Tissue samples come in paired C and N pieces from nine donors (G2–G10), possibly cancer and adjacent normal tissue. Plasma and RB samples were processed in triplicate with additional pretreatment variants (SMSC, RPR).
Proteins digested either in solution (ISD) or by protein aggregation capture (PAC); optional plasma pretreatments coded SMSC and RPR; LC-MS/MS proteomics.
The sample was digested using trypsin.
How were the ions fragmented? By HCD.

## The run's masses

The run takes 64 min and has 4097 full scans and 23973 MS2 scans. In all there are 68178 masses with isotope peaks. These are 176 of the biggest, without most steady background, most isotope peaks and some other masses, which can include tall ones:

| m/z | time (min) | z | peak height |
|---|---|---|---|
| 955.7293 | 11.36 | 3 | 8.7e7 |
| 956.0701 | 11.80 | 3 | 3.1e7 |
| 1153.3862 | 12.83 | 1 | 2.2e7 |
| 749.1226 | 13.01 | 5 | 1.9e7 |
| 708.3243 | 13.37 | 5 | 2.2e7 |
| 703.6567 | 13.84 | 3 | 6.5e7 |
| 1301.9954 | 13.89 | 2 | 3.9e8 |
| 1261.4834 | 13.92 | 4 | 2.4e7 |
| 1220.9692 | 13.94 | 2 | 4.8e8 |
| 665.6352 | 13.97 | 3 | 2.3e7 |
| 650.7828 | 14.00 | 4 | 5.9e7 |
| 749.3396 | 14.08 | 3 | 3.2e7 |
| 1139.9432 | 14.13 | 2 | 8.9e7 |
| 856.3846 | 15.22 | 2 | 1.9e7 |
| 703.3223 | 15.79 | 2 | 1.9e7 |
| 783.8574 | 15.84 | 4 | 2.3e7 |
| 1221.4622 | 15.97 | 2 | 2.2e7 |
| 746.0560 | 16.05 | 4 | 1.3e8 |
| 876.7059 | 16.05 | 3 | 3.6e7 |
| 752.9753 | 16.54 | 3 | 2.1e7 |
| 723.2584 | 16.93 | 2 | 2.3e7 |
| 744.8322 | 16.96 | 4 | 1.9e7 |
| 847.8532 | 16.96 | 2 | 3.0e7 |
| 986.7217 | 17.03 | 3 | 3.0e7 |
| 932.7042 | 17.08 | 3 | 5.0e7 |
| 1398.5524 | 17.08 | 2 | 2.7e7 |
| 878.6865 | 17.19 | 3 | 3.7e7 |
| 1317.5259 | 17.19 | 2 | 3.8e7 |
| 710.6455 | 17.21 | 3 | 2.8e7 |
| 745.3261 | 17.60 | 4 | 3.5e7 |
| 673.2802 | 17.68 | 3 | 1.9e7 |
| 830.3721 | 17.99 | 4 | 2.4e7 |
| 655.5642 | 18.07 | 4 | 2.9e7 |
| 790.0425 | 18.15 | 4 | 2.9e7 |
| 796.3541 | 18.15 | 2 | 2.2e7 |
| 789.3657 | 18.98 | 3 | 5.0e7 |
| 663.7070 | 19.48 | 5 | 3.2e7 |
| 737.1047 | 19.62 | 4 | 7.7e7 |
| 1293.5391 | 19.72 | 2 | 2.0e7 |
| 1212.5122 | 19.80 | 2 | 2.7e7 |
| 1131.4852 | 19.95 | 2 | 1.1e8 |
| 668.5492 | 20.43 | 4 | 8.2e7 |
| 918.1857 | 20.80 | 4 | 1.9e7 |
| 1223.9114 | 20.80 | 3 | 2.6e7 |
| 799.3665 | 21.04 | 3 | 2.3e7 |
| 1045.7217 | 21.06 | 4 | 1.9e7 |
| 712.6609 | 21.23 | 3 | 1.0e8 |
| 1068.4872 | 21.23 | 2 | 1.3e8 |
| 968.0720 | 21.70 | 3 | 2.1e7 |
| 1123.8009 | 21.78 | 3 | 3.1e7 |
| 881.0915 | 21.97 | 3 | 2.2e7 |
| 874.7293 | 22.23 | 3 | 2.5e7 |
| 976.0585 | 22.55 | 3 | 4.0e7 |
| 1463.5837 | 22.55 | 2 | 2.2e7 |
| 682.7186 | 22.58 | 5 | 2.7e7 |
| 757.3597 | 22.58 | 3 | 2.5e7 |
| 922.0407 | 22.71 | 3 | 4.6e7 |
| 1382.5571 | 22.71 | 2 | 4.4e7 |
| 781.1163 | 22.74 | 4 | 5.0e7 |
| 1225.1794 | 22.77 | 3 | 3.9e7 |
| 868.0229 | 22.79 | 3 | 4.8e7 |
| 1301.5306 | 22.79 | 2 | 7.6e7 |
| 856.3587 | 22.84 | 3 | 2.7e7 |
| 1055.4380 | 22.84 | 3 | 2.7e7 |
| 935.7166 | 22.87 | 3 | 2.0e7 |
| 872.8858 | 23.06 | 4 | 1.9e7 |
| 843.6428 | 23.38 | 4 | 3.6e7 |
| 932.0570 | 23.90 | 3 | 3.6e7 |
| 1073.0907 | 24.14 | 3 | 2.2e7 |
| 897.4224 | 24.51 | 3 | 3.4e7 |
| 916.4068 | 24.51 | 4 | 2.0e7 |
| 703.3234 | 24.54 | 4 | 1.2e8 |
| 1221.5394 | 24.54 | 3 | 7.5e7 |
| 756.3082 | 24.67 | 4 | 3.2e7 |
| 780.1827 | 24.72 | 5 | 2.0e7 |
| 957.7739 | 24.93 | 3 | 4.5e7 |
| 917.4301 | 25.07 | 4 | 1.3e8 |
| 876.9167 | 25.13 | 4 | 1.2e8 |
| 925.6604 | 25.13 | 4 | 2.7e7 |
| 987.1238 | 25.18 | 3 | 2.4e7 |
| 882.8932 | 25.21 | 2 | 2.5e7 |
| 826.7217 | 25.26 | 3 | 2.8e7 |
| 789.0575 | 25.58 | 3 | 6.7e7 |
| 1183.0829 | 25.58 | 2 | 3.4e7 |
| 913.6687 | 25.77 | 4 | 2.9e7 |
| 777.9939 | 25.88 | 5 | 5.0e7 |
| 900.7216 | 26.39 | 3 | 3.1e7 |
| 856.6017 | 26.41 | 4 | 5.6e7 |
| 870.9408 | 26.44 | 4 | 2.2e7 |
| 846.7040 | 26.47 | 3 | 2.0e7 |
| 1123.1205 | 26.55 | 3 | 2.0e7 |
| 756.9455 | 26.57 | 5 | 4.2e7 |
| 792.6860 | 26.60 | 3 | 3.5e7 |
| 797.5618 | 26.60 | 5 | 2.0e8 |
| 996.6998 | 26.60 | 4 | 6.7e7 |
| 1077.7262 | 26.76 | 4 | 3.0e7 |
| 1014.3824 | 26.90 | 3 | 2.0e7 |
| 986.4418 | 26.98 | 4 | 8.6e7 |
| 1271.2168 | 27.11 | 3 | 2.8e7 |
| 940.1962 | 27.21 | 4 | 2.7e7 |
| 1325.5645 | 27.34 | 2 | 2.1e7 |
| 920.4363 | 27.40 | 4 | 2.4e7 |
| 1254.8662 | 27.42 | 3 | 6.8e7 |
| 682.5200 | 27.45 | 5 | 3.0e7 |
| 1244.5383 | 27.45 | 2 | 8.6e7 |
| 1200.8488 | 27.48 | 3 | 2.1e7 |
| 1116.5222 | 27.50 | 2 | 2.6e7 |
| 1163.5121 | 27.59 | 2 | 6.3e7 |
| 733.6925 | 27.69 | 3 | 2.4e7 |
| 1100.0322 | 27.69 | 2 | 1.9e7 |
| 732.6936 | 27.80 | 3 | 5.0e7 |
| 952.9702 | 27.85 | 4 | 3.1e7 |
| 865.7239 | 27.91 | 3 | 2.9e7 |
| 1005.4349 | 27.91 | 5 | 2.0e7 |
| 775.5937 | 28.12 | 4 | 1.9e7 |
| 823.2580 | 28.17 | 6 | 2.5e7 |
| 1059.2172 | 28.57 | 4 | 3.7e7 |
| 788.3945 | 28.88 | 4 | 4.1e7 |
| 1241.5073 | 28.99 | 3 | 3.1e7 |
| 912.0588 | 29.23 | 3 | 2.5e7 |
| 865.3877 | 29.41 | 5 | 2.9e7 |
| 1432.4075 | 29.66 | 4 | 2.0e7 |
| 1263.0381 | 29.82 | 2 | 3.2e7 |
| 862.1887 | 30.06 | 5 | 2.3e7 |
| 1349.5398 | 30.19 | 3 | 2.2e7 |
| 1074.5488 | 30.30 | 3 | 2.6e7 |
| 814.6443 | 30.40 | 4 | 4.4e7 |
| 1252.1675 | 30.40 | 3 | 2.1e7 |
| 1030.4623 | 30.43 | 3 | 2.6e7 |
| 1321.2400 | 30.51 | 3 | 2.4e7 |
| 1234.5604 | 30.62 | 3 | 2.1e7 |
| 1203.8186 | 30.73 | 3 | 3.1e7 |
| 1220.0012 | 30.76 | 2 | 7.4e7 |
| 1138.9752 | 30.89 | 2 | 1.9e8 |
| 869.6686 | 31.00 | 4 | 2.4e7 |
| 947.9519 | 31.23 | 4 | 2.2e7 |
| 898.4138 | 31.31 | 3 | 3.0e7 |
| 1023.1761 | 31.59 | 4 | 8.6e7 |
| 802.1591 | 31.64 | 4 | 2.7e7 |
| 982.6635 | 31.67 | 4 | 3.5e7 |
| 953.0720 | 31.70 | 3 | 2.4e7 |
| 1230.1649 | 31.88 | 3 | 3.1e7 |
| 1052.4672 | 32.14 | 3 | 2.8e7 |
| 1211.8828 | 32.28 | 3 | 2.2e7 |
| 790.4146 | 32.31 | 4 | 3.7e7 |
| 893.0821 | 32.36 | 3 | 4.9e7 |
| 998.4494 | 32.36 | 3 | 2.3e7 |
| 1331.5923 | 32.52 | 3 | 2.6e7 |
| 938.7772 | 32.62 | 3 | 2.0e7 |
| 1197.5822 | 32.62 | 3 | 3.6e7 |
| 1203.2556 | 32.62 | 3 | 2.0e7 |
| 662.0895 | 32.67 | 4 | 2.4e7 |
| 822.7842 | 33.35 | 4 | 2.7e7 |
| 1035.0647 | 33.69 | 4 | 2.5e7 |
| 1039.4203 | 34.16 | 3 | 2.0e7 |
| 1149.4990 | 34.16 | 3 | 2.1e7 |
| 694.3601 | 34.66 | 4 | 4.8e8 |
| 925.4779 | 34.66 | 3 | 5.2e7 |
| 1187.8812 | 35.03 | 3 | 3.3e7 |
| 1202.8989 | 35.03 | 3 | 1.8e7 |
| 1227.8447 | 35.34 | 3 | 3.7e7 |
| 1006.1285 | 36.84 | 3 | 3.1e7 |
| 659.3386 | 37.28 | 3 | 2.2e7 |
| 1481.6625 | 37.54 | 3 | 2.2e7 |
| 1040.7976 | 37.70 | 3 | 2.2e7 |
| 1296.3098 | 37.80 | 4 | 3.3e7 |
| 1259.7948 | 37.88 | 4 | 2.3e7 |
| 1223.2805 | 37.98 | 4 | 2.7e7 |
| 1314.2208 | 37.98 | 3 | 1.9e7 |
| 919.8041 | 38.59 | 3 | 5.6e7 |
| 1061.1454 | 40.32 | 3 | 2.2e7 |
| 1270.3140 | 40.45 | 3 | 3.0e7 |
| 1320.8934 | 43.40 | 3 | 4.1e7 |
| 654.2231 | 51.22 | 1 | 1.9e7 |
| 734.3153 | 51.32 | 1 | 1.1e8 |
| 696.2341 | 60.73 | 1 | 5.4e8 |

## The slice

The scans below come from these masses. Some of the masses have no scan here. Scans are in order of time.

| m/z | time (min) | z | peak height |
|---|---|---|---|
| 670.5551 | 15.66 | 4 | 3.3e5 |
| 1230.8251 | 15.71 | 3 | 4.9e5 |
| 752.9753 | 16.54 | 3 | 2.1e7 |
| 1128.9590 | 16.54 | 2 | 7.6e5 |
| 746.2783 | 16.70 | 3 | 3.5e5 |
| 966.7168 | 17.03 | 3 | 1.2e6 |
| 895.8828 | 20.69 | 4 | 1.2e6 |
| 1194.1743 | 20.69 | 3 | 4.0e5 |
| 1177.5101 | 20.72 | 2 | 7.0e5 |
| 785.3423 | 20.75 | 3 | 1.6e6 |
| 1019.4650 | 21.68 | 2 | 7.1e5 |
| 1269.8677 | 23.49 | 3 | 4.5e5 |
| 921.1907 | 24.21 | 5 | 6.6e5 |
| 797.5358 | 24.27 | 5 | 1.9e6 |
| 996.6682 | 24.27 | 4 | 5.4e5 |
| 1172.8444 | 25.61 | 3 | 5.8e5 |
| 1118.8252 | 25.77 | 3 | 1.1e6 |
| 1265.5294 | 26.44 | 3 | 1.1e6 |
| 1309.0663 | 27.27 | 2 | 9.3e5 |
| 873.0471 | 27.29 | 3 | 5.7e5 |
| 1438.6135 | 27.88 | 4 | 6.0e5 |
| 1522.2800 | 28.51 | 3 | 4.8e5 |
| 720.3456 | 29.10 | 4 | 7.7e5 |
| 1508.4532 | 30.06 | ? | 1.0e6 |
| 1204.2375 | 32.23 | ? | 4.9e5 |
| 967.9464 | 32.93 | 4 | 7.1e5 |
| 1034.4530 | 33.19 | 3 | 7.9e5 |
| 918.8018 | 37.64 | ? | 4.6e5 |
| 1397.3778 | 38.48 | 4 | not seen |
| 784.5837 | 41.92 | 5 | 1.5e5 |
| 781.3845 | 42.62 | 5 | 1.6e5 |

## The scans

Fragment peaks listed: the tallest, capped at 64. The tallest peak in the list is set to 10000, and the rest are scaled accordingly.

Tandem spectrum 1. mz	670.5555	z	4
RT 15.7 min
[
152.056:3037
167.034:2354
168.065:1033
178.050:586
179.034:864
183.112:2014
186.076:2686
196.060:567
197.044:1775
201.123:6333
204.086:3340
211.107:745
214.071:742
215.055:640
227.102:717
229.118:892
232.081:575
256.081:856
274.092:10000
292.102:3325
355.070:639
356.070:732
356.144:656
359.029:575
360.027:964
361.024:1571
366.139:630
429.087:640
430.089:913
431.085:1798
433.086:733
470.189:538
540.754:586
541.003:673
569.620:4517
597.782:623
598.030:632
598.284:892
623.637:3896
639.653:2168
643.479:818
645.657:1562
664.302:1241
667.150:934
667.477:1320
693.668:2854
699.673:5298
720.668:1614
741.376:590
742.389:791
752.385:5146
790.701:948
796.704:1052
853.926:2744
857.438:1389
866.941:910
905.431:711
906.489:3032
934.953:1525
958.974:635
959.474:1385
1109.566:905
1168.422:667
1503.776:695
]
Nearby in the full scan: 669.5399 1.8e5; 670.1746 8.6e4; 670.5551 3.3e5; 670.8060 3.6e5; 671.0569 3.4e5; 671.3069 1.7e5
Best candidate: no peptide assigned

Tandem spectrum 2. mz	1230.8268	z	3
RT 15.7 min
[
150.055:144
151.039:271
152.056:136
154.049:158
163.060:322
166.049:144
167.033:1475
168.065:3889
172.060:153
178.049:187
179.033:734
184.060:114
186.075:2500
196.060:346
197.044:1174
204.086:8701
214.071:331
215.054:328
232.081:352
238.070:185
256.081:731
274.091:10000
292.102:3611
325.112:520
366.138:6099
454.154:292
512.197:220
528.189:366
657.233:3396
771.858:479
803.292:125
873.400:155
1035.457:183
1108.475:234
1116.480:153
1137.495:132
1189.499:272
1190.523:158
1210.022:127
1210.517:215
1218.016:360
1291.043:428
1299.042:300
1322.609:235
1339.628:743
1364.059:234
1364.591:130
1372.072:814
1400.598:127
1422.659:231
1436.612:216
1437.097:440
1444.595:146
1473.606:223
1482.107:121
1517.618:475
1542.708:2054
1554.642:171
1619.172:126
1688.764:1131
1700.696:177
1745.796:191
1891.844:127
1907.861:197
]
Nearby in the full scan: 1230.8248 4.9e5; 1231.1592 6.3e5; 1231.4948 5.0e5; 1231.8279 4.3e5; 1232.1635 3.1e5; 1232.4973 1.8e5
Best candidate: no reliable match

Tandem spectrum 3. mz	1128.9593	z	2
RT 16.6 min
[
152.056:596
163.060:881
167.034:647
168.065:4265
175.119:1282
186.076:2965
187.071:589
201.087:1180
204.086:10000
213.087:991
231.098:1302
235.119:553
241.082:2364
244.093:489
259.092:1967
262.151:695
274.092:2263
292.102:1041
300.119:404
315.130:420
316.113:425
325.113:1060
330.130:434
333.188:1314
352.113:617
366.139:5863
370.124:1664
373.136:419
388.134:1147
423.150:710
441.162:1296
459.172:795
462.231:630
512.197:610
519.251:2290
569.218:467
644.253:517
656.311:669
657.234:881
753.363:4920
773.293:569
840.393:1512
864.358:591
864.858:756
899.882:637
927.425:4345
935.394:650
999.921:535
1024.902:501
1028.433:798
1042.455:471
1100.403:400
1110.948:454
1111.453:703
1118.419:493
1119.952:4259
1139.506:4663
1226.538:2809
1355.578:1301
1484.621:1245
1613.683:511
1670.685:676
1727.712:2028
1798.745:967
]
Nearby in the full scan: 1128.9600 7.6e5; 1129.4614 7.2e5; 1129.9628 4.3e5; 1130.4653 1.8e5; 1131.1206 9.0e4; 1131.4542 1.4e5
Best candidate: EEEAAGGEEESPDSSPHGEASR [0.99]
Fragment ions:
y7 753.363
y11 1139.506
y9 927.425
precursor-H2O^2+ 1119.952
y12 1226.538
b2-H2O 241.082
y5 519.251
y17 1727.712
b2 259.092
b3-H2O 370.124
y8 840.393
y3 333.188
a2 231.098
y13 1355.578
b4-H2O 441.162
y1 175.119
y14 1484.621
EA internal 201.087
b3 388.134
PD internal 213.087
y18 1798.745
b4 459.172
y17^2+ isotope 864.858
y2 262.151
y16 1670.685
y6 656.311
y19^2+ 935.394
y18^2+ 899.882
y4 462.231
b5-H2O 512.197
y17^2+ 864.358
GE internal 187.071
b8 773.293
PH internal 235.119
y20^2+ 999.921
b7 644.253
b11 1118.419
GGE internal 244.093
y10 1042.455
b6-H2O 569.218
EEA internal 330.130
GEE internal 316.113
AGGE internal 315.130
GGEE internal 373.136
SPD internal 300.119
b11-H2O 1100.403

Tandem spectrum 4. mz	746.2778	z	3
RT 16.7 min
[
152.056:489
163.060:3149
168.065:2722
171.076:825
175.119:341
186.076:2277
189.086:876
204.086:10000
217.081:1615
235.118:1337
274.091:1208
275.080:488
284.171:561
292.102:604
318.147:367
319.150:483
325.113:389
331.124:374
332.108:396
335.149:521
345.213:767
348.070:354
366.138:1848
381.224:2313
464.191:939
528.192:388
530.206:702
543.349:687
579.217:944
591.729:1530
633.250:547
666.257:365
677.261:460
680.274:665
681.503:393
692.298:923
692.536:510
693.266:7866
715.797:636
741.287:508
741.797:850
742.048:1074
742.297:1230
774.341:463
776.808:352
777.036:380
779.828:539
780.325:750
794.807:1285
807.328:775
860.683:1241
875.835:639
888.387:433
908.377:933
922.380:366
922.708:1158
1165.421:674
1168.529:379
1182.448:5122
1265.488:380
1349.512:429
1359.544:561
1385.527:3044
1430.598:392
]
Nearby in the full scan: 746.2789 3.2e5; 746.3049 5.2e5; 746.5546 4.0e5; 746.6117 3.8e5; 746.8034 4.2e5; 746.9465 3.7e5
Best candidate: NC(cam)TDIDEC(cam)R with an N-glycan of about 1054 Da, composition not settled [0.90]
Fragment ions:
ox HexNAc 204.086
Y1^2+ 693.266
Y0 1182.448
Y1 1385.527
ox HexNAc-2H2O 168.065
ox HexNAc-H2O 186.076
ox HexHexNAc 366.138
TD internal 217.081
Y0^2+ 591.729
Y2^2+ 794.807
y4 579.217
y3 464.191
y7 908.377
y5 692.298
TD-CO internal 189.086
y6 807.328
Y2^3+ 530.206
Y3^2+ 875.835
y2 335.149
b2 275.080
ox Hex2HexNAc 528.192
y1 175.119

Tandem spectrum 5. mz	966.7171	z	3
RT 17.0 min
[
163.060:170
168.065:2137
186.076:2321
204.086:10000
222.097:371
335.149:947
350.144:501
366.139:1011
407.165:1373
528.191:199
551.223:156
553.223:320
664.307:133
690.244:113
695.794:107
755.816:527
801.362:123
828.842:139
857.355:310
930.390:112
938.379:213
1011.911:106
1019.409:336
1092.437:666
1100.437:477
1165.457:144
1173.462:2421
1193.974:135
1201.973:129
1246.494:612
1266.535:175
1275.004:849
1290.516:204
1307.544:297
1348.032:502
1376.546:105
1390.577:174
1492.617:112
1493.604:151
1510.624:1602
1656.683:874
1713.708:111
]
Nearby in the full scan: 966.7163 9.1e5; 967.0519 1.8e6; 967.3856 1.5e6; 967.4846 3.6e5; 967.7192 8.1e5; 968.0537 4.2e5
Best candidate: SNSSMHITDC(cam)R plus an N-glycan near 1591 Da; its composition is open [0.90]
Fragment ions:
ox HexNAc 204.086
ox HexNAc-H2O 186.076
ox HexNAc-2H2O 168.065
Y1 1510.624
ox HexHexNAc 366.139
y2 335.149
Y1+Fuc 1656.683
Y1^2+ 755.816
Y5^2+ 1100.437
Y4^2+ 1019.409
Y2^2+ 857.355
Y0 1307.544
Y3^2+ 938.379
ox Hex2HexNAc 528.191
y4 551.223
Y1+Fuc^2+ 828.842
y5 664.307
y6 801.362
Y2+Fuc^2+ 930.390
Y2 1713.708

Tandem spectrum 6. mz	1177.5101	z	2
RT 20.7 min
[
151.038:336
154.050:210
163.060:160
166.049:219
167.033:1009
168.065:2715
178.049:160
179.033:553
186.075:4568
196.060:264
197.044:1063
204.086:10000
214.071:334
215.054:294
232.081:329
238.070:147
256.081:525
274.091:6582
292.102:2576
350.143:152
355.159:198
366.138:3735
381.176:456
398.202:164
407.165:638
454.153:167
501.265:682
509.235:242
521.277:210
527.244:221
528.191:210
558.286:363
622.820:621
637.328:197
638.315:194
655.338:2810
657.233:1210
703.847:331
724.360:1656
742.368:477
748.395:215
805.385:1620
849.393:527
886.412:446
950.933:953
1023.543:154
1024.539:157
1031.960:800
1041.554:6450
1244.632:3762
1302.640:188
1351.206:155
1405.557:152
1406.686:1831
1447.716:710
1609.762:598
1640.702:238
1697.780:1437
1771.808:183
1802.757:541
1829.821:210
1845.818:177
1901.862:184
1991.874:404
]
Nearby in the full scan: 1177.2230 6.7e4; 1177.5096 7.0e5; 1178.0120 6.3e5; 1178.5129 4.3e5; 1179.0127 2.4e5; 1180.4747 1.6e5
Best candidate: VSLSPGPEQK and O-linked sugar of composition HexNAc2Hex2NeuAc2 (+1312.455 Da), position not fixed by the fragments [0.90]
Fragment ions:
ox HexNAc 204.086
ox NeuAc-H2O 274.091
Y0 1041.554
ox HexNAc-H2O 186.075
Y1 1244.632
ox HexHexNAc 366.138
y6 655.338
ox HexNAc-2H2O 168.065
ox NeuAc 292.102
y7-H2O 724.360
ox HexHexNAcNeuAc 657.233
y4 501.265
Y1^2+ 622.820
y7 742.368
PGPE internal 381.176
y5 558.286
PGPEQ internal 509.235
ox Hex2HexNAc 528.191
Y0^2+ 521.277
PEQ internal 355.159
y6-H2O 637.328
y6-NH3 638.315

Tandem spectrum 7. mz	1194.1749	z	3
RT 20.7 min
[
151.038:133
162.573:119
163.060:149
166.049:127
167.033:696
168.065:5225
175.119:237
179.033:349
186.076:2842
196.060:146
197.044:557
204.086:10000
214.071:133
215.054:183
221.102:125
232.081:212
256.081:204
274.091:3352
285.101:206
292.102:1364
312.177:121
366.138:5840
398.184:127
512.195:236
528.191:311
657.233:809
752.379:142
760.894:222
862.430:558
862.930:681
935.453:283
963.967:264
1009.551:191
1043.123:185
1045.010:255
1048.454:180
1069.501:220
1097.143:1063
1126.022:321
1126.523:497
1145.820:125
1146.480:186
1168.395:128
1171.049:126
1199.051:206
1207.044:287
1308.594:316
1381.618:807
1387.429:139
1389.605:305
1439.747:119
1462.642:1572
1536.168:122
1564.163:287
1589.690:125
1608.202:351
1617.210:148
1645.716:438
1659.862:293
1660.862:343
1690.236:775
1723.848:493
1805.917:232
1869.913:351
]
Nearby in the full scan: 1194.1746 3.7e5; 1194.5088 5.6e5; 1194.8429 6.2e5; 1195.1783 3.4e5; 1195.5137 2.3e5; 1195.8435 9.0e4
Best candidate: M(ox)HLN(HexNAc4Hex5Fuc1NeuAc1)GSNVQVLHR [0.90]
Fragment ions:
ox HexNAc 204.086
ox HexHexNAc 366.138
ox HexNAc-2H2O 168.065
ox NeuAc-H2O 274.091
ox HexNAc-H2O 186.076
ox NeuAc 292.102
ox HexHexNAcNeuAc 657.233
Y1^2+ isotope 862.930
Y1^2+ 862.430
Y4^2+ isotope 1126.523
Y1 1723.848
Y1+Fuc 1869.913
Y4^2+ 1126.022
ox Hex2HexNAc 528.191
Y5^2+ 1207.044
Y1+Fuc^2+ 935.453
Y2^2+ 963.967
y1 175.119
ox HexHexNAcFuc 512.195
Y0^2+ 760.894
b2 285.101
y9 1009.551
b3 398.184
b2-CH4SO 221.102
y2 312.177

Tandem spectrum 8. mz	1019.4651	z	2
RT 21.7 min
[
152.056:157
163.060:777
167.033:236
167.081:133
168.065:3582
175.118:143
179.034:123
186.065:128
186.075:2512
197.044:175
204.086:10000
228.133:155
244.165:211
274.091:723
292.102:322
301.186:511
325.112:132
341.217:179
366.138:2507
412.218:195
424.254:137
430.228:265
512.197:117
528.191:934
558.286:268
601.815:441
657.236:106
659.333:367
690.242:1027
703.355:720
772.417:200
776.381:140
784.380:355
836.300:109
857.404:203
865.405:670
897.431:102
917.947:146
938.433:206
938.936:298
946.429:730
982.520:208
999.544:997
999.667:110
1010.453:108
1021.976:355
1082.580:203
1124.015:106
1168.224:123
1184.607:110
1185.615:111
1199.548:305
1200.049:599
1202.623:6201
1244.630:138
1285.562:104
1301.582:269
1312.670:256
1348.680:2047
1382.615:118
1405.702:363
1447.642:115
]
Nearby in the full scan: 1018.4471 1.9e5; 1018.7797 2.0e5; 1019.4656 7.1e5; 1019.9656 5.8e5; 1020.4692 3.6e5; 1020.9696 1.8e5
Best candidate: LNITQEGPK plus an N-glycan near 1038 Da; its composition is open [0.90]
Fragment ions:
ox HexNAc 204.086
Y1 1202.623
ox HexNAc-2H2O 168.065
ox HexNAc-H2O 186.075
ox HexHexNAc 366.138
Y1+Fuc 1348.680
Y0 999.544
ox Hex2HexNAc 528.191
Y5^2+ 946.429
Y2^2+ 703.355
Y4^2+ 865.405
y3 301.186
Y1^2+ 601.815
y6 659.333
Y2 1405.702
Y3^2+ 784.380
y5 558.286
y4 430.228
y2 244.165
y7 772.417
y4-H2O 412.218
b3 341.217
b2 228.133
Y2+Fuc^2+ 776.381
b4-H2O 424.254
ox HexHexNAcFuc 512.197

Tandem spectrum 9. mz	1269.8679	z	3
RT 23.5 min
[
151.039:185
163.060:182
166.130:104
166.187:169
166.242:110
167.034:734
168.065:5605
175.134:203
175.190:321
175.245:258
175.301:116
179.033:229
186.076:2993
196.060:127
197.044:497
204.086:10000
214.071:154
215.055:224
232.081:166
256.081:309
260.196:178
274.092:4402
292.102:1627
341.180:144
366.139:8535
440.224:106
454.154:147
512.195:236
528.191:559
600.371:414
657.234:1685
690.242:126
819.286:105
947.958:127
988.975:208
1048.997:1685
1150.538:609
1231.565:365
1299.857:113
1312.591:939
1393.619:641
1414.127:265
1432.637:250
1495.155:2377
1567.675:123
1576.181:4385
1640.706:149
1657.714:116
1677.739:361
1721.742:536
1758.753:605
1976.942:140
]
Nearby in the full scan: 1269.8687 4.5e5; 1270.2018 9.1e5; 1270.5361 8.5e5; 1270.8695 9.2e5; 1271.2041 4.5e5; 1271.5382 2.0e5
Best candidate: not identified

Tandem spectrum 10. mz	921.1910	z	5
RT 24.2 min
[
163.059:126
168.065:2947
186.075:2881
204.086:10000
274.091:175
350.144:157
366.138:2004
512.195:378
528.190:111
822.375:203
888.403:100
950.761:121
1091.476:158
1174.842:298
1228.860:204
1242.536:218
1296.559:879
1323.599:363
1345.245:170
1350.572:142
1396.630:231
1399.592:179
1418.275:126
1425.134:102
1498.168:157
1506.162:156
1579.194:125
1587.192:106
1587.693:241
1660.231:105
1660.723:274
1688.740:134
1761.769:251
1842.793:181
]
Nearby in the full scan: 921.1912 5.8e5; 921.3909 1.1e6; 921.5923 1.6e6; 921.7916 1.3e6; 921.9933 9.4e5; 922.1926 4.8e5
Best candidate: unassigned

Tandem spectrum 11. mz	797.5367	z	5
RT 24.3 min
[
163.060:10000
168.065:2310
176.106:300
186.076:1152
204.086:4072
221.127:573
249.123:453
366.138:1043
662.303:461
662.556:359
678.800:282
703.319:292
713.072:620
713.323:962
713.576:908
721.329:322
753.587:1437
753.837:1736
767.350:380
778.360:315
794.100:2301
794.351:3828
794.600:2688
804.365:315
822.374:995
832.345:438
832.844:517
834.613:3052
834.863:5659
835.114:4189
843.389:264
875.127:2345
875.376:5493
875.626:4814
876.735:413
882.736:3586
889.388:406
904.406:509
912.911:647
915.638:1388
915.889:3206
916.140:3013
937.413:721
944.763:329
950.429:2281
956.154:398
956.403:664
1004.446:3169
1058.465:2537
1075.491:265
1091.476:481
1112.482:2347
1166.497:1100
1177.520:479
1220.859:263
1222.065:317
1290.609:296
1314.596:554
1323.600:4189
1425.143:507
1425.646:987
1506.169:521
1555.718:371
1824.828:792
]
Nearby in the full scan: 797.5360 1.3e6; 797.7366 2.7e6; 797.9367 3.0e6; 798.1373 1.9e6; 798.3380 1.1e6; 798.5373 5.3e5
Best candidate: FTFTSHTPGDHQIC(cam)LHSN(HexNAc2Hex7)STR [0.90]
Fragment ions:
Y5^4+ isotope 834.863
Y5^4+ 2nd isotope 835.114
Y1^2+ 1323.600
ox HexNAc 204.086
Y4^4+ isotope 794.351
Y1^3+ 882.736
Y3^3+ 1004.446
Y5^4+ 834.613
Y4^4+ 2nd isotope 794.600
Y4^3+ 1058.465
Y5^3+ 1112.482
ox HexNAc-2H2O 168.065
Y4^4+ 794.100
Y2^3+ 950.429
Y3^4+ isotope 753.837
Y3^4+ 753.587
ox HexNAc-H2O 186.076
ox HexHexNAc 366.138
b7 822.374
Y2^2+ isotope 1425.646
Y2^4+ isotope 713.323
Y2^4+ 2nd isotope 713.576
Y2^4+ 713.072
a2 221.127
Y3^2+ 1506.169
Y2^2+ 1425.143
b10 1091.476
Y1^4+ 662.303
b2 249.123
Y1^4+ isotope 662.556
b6 721.329
Y0^2+ 1222.065
b7-H2O 804.365
b6-H2O 703.319
b12^2+ 678.800

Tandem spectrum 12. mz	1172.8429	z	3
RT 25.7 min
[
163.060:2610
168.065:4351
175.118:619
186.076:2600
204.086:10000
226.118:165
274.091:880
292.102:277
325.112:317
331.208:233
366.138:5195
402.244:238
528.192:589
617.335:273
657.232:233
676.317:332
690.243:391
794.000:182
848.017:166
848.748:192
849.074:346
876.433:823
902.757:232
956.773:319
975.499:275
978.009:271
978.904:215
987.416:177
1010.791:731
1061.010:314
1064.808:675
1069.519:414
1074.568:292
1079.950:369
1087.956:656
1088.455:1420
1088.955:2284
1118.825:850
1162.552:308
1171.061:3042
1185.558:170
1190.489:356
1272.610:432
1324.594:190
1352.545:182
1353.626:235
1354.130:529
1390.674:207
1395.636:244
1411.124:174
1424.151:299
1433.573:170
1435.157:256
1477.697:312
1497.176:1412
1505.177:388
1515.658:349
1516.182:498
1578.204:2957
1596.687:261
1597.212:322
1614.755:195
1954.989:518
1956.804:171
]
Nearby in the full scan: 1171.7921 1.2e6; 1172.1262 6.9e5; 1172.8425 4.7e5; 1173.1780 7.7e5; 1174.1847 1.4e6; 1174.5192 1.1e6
Best candidate: APQLNHSNSDVVSINC(cam)NIR with an N-glycan of about 1378 Da, composition not settled [0.90]
Fragment ions:
ox HexNAc 204.086
ox HexHexNAc 366.138
ox HexNAc-2H2O 168.065
Y1^2+ 1171.061
ox HexNAc-H2O 186.076
y7 876.433
Y5^3+ 1010.791
y1 175.118
ox Hex2HexNAc 528.192
Y3^2+ isotope 1354.130
Y0^2+ 1069.519
y5 676.317
Y4^3+ 956.773
y13 1477.697
y9 1074.568
y8 975.499
y3 402.244
Y3^2+ 1353.626
Y3^3+ 902.757
y12 1390.674
y14 1614.755
PQ internal 226.118

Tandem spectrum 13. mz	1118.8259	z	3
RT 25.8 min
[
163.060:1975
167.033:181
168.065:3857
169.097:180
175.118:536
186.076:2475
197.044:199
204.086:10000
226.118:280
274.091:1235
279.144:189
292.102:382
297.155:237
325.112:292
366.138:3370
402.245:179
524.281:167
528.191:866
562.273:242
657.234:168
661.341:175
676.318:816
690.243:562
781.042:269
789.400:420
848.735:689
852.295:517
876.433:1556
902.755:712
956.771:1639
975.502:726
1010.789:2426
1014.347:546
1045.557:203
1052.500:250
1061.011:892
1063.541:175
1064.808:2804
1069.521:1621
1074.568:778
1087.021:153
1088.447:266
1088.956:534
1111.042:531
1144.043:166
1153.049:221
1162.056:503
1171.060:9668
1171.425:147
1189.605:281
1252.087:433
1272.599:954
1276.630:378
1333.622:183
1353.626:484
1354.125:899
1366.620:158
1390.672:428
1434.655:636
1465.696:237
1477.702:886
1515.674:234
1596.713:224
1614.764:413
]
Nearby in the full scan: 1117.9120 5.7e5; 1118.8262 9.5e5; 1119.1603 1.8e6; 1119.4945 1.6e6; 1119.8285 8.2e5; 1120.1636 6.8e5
Best candidate: APQLNHSNSDVVSINC(cam)NIR with an N-glycan of about 1216 Da, composition not settled [0.90]
Fragment ions:
ox HexNAc 204.086
Y1^2+ 1171.060
ox HexNAc-2H2O 168.065
ox HexHexNAc 366.138
ox HexNAc-H2O 186.076
Y5^3+ 1010.789
Y4^3+ 956.771
Y0^2+ 1069.521
y7 876.433
Y2^2+ 1272.599
Y3^2+ isotope 1354.125
y13 1477.702
ox Hex2HexNAc 528.191
y5 676.318
y9 1074.568
y8 975.502
Y3^3+ 902.755
Y2^3+ 848.735
Y4^2+ 1434.655
y1 175.118
Y3^2+ 1353.626
y12 1390.672
y6 789.400
y14 1614.764
y11 1276.630
y10 1189.605
PQ internal 226.118
Y1^3+ 781.042
y4 562.273
b3 297.155
Y5^2+ 1515.674
b3-H2O 279.144
b2 169.097
y3 402.245
b6 661.341
b5 524.281

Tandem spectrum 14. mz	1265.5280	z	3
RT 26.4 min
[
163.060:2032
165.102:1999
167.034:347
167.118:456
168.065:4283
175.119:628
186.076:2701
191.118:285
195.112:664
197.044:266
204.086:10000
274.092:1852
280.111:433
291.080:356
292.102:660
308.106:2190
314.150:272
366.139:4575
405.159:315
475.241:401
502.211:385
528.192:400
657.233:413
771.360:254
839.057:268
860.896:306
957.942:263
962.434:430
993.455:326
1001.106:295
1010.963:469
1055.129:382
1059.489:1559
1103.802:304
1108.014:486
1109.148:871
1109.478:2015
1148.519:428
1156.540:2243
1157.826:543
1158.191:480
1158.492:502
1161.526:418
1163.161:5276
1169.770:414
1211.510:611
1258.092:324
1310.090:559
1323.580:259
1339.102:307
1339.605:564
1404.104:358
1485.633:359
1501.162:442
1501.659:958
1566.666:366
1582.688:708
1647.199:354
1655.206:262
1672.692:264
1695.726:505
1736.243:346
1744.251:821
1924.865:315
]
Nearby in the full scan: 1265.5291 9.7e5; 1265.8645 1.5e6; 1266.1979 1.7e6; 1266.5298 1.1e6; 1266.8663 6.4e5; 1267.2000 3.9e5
Best candidate: unknown

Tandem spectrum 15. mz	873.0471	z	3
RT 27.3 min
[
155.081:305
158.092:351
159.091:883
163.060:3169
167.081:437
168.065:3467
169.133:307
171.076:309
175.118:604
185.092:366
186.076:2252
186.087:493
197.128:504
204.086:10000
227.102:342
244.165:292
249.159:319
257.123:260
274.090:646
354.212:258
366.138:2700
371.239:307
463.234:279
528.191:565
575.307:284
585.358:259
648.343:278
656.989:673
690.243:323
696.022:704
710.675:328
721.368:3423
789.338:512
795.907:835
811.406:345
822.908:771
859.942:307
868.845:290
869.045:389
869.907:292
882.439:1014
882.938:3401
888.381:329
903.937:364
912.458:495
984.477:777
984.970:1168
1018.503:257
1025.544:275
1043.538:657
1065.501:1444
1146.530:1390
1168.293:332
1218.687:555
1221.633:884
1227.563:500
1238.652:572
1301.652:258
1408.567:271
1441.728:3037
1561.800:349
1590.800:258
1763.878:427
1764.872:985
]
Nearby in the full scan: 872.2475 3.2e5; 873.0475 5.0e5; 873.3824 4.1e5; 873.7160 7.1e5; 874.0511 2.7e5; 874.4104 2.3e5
Best candidate: VNITYNYPVR with an N-glycan of about 1378 Da, composition not settled [0.90]
Fragment ions:
ox HexNAc 204.086
ox HexNAc-2H2O 168.065
Y1^2+ 721.368
Y1 1441.728
ox HexHexNAc 366.138
ox HexNAc-H2O 186.076
Y4^2+ 984.970
Y2^2+ 822.908
y1 175.118
Y0 1238.652
ox Hex2HexNAc 528.191
PV internal 197.128
y7 912.458
Y3^2+ 903.937
y1-NH3 158.092
y6 811.406
PV-CO internal 169.133
y3 371.239
y5 648.343
y8 1025.544
y3-NH3 354.212

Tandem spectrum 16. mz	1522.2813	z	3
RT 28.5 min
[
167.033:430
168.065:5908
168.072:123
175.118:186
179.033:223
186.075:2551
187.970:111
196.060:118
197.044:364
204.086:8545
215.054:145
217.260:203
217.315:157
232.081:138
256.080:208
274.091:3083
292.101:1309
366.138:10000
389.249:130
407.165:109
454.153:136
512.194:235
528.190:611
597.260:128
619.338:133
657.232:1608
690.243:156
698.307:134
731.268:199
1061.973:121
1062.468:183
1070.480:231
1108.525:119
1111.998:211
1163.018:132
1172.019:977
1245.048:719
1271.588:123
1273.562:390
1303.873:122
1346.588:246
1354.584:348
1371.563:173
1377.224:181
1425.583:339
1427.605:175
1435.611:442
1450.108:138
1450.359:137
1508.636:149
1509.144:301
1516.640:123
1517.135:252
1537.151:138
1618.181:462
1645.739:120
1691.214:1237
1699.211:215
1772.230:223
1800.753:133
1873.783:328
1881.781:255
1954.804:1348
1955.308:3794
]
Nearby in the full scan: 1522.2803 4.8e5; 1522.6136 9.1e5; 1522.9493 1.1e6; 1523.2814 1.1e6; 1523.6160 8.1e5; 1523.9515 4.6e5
Best candidate: SDAVSHTGN(HexNAc5Hex6Fuc1NeuAc1)YTC(cam)EVTELTR [0.90]
Fragment ions:
ox HexHexNAc 366.138
ox HexNAc 204.086
ox HexNAc-2H2O 168.065
ox NeuAc-H2O 274.091
ox HexNAc-H2O 186.075
ox HexHexNAcNeuAc 657.232
ox NeuAc 292.101
Y1^2+ 1172.019
Y1+Fuc^2+ 1245.048
ox Hex2HexNAc 528.190
Y4^2+ 1435.611
Y2^2+ 1273.562
Y3^2+ 1354.584
Y5^2+ isotope 1517.135
Y2+Fuc^2+ 1346.588
ox HexHexNAcFuc 512.194
Y0^2+ 1070.480
y1 175.118
b7 698.307
y5 619.338
y3 389.249
b6 597.260
Y5^2+ 1516.640
y10 1271.588
y9 1108.525

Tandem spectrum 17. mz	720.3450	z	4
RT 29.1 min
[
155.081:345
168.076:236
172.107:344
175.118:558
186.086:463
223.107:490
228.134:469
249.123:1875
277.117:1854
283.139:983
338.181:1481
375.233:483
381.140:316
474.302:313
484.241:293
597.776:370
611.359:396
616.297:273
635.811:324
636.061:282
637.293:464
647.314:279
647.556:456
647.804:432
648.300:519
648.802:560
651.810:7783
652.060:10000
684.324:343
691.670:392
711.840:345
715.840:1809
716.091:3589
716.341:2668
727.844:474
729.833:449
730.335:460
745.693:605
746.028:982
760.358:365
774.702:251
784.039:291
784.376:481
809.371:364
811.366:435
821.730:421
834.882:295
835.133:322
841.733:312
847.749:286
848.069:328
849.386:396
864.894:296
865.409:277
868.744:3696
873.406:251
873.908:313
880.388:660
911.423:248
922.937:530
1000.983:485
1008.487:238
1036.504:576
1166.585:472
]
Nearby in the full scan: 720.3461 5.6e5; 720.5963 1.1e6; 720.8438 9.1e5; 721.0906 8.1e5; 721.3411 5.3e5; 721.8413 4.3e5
Best candidate: QGTEIDGRSISLYYTGEKGQNQDYR [0.99]
Fragment ions:
precursor-NH3^4+ 716.091
precursor-NH3^4+ isotope 716.341
precursor-H2O^4+ 715.840
y2 338.181
y19^3+ isotope 746.028
y7 880.388
y19^3+ 745.693
y11^2+ isotope 648.802
y1 175.118
y11^2+ 648.300
y20^3+ isotope 784.376
b2 186.086
y12^2+ isotope 730.335
y12^2+ 729.833
y13^2+ 811.366
y21^3+ 821.730
y10^2+ 597.776
y20^3+ 784.039
y15^2+ 911.423
y8 1008.487
b2-H2O 168.076

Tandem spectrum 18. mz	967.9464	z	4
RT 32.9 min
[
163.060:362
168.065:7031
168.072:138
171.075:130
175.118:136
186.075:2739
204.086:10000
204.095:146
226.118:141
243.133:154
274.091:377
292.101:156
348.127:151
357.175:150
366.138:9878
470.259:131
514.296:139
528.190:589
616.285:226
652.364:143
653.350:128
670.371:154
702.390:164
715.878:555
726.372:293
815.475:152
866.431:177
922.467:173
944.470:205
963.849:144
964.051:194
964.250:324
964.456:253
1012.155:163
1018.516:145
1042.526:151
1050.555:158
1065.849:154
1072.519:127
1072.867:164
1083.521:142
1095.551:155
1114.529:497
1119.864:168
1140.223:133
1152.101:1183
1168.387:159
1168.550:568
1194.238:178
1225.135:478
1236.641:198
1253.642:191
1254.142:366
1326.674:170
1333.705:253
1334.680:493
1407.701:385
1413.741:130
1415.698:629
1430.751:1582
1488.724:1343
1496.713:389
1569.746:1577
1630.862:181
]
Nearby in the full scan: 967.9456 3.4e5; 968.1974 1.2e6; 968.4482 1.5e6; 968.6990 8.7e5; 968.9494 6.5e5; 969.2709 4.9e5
Best candidate: LENISLPPGLSIHIHC(cam)TAK plus an N-glycan near 1769 Da; its composition is open [0.90]
Fragment ions:
ox HexNAc 204.086
ox HexHexNAc 366.138
ox HexNAc-2H2O 168.065
ox HexNAc-H2O 186.075
y13 1430.751
Y1^2+ 1152.101
Y4^2+ 1415.698
ox Hex2HexNAc 528.190
y13^2+ 715.878
Y3^2+ 1334.680
Y1+Fuc^2+ 1225.135
Y5^2+ 1496.713
Y2^2+ isotope 1254.142
y12 1333.705
y5 616.285
y11 1236.641
Y2^2+ 1253.642
y15 1630.862
y7 866.431
Y2+Fuc^2+ 1326.674
Y0^2+ 1050.555
b2 243.133
b6 670.371
b3 357.175
b6-H2O 652.364
b4 470.259
b6-NH3 653.350

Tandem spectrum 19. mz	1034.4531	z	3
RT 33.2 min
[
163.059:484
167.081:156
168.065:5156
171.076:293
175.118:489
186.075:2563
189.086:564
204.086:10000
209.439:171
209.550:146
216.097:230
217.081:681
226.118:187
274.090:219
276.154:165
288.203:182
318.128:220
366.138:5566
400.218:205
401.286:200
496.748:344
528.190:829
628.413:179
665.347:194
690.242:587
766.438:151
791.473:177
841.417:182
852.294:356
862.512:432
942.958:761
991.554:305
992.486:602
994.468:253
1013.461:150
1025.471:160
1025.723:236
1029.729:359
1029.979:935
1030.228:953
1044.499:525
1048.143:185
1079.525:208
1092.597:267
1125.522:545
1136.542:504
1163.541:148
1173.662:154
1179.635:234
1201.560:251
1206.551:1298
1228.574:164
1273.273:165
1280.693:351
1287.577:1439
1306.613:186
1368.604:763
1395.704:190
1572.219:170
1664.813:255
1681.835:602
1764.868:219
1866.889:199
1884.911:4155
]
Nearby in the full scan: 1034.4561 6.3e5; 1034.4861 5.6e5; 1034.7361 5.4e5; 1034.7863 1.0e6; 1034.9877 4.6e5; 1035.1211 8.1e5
Best candidate: TAN(HexNAc3Hex5)DTSTEAYNLLLR [0.90]
Fragment ions:
ox HexNAc 204.086
ox HexHexNAc 366.138
ox HexNAc-2H2O 168.065
Y1 1884.911
ox HexNAc-H2O 186.075
Y5^2+ 1287.577
Y4^2+ 1206.551
ox Hex2HexNAc 528.190
Y1^2+ 942.958
DT internal 217.081
Y0 1681.835
TS internal 189.086
Y3^2+ 1125.522
Y2^2+ 1044.499
y1 175.118
y7 862.512
y11 1280.693
y8 991.554
TS-H2O internal 171.076
y9 1092.597
y10 1179.635
STE internal 318.128
y3 401.286
y12 1395.704
y2 288.203
Y0^2+ 841.417
y5 628.413
y6 791.473

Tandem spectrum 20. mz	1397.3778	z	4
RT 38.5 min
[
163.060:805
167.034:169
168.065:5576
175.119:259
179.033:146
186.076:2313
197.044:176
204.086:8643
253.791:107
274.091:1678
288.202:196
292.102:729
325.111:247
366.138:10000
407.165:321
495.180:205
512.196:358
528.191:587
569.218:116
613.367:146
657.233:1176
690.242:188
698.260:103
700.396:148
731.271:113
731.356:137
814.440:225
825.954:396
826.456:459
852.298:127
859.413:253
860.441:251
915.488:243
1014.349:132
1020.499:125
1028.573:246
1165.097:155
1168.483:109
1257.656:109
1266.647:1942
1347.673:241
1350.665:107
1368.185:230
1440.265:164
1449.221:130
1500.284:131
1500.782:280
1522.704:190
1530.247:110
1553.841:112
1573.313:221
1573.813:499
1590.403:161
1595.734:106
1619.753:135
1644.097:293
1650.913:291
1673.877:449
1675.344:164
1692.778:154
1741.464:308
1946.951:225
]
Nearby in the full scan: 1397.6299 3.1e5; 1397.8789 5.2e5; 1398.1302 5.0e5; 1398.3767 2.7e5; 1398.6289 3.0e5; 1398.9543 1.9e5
Best candidate: RSN(HexNAc6Hex7Fuc1NeuAc1)YTPITNVPPEVTVLTNSPVELR [0.90]
Fragment ions:
ox HexHexNAc 366.138
ox HexNAc 204.086
ox HexNAc-2H2O 168.065
ox HexNAc-H2O 186.076
ox NeuAc-H2O 274.091
ox HexHexNAcNeuAc 657.233
ox NeuAc 292.102
ox Hex2HexNAc 528.191
Y1+Fuc^2+ isotope 1573.813
y15^2+ isotope 826.456
y15^2+ 825.954
ox HexHexNAcFuc 512.196
y15 1650.913
Y1^2+ isotope 1500.782
y1 175.119
y9 1028.573
y8 915.488
y7 814.440
Y1+Fuc^2+ 1573.313
y2 288.202
y6 700.396
y5 613.367
Y1^2+ 1500.284
y14 1553.841

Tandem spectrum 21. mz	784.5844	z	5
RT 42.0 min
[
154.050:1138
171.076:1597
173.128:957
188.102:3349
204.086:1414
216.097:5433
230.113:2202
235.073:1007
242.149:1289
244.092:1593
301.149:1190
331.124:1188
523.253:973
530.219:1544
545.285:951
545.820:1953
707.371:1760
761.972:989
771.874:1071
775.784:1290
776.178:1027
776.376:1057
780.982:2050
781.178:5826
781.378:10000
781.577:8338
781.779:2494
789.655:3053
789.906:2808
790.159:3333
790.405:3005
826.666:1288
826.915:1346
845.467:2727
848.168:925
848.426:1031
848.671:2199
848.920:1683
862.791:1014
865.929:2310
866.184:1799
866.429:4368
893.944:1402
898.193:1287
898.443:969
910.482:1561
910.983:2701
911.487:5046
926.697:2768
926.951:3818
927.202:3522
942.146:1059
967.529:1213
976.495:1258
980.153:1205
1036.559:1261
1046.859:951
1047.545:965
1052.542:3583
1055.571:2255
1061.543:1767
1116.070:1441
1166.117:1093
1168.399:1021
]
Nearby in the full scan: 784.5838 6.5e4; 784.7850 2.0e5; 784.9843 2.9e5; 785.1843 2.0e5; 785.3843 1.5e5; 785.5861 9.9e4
Best candidate: NTDQASM(ox)PDNTAAQKVC(cam)HLMGINVTDFTRSILTPR [0.90]
Fragment ions:
precursor-NH3^5+ isotope 781.378
precursor-NH3^5+ 2nd isotope 781.577
precursor-NH3^5+ 781.178
b2 216.097
y16^2+ isotope 911.487
y28^3+ 1052.542
a2 188.102
y15^2+ 845.467
y16^2+ 910.983
precursor-NH3^5+ 3rd isotope 781.779
precursor-H2O^5+ 780.982
y9^2+ 545.820
b5 530.219
y19^2+ 1116.070
y17^2+ 967.529
b3 331.124
y22^3+ 862.791

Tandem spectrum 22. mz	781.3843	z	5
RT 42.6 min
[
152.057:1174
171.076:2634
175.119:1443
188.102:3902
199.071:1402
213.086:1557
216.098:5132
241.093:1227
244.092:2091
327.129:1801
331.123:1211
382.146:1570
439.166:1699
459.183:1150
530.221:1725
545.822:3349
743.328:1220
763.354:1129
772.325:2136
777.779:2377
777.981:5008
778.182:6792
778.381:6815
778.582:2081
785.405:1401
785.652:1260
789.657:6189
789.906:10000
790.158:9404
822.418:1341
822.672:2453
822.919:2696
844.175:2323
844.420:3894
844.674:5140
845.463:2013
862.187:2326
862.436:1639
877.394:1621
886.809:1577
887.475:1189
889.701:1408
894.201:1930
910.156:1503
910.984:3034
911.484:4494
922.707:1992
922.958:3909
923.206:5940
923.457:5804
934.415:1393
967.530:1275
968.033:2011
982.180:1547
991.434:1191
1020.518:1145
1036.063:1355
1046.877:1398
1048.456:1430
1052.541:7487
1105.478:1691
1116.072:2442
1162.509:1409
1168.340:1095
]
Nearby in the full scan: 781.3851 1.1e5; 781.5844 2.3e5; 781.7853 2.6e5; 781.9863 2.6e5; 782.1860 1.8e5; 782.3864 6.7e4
Against scan 21, this peptide measures about 16.00 Da lighter. Shared peaks include scan 21's b3, b5, y9^2+, y15^2+, y16^2+, y17^2+, y19^2+ and y28^3+.
Best candidate: NTDQASMPDNTAAQKVC(cam)HLMGINVTDFTRSILTPR [0.90]
Fragment ions:
y28^3+ 1052.541
precursor-NH3^5+ 2nd isotope 778.381
precursor-NH3^5+ isotope 778.182
b2 216.098
precursor-NH3^5+ 777.981
y16^2+ isotope 911.484
a2 188.102
y9^2+ 545.822
y16^2+ 910.984
y19^2+ 1116.072
precursor-H2O^5+ 777.779
precursor-NH3^5+ 3rd isotope 778.582
y15^2+ 845.463
y17^2+ isotope 968.033
PDN internal 327.129
b5 530.221
y24^3+ 910.156
y1 175.119
b2-NH3 199.071
y18^2+ 1036.063
y17^2+ 967.530
b3 331.123
b4 459.183

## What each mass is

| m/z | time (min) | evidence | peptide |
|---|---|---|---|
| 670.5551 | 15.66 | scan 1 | unknown |
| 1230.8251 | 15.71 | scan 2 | unknown |
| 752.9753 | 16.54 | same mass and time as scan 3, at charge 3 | EEEAAGGEEESPDSSPHGEASR |
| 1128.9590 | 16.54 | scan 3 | EEEAAGGEEESPDSSPHGEASR |
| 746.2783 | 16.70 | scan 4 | NC(cam)TDIDEC(cam)R carrying about 1054 Da of N-glycan of unsettled composition |
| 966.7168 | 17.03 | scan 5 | SNSSMHITDC(cam)R with an N-glycan of about 1591 Da, composition not settled |
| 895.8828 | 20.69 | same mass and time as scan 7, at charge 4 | M(ox)HLN(HexNAc4Hex5Fuc1NeuAc1)GSNVQVLHR |
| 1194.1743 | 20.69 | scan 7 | M(ox)HLN(HexNAc4Hex5Fuc1NeuAc1)GSNVQVLHR |
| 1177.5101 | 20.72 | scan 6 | VSLSPGPEQK, carrying O-linked sugar of composition HexNAc2Hex2NeuAc2 (+1312.455 Da) at an undetermined site |
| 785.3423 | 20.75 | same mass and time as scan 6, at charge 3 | VSLSPGPEQK and O-linked sugar of composition HexNAc2Hex2NeuAc2 (+1312.455 Da), position not fixed by the fragments |
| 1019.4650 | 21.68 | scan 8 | LNITQEGPK plus an N-glycan near 1038 Da; its composition is open |
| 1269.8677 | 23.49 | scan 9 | unknown |
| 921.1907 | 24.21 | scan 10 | unknown |
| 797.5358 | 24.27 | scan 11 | FTFTSHTPGDHQIC(cam)LHSN(HexNAc2Hex7)STR |
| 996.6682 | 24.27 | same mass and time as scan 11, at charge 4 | FTFTSHTPGDHQIC(cam)LHSN(HexNAc2Hex7)STR |
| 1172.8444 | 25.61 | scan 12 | APQLNHSNSDVVSINC(cam)NIR with an N-glycan of about 1378 Da, composition not settled |
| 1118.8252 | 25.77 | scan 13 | APQLNHSNSDVVSINC(cam)NIR with an N-glycan of about 1216 Da, composition not settled |
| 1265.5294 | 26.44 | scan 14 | unknown |
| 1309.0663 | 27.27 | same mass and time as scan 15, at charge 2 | VNITYNYPVR with an N-glycan of about 1378 Da, composition not settled |
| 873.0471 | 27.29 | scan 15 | VNITYNYPVR carrying about 1378 Da of N-glycan of unsettled composition |
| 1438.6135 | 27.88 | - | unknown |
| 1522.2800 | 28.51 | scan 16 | SDAVSHTGN(HexNAc5Hex6Fuc1NeuAc1)YTC(cam)EVTELTR |
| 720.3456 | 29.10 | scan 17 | QGTEIDGRSISLYYTGEKGQNQDYR |
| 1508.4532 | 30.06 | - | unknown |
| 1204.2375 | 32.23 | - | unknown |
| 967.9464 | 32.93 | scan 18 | LENISLPPGLSIHIHC(cam)TAK carrying about 1769 Da of N-glycan of unsettled composition |
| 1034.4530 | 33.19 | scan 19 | TAN(HexNAc3Hex5)DTSTEAYNLLLR |
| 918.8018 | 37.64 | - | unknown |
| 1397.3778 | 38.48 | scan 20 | RSN(HexNAc6Hex7Fuc1NeuAc1)YTPITNVPPEVTVLTNSPVELR |
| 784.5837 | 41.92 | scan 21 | NTDQASM(ox)PDNTAAQKVC(cam)HLMGINVTDFTRSILTPR |
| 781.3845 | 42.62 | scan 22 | NTDQASMPDNTAAQKVC(cam)HLMGINVTDFTRSILTPR |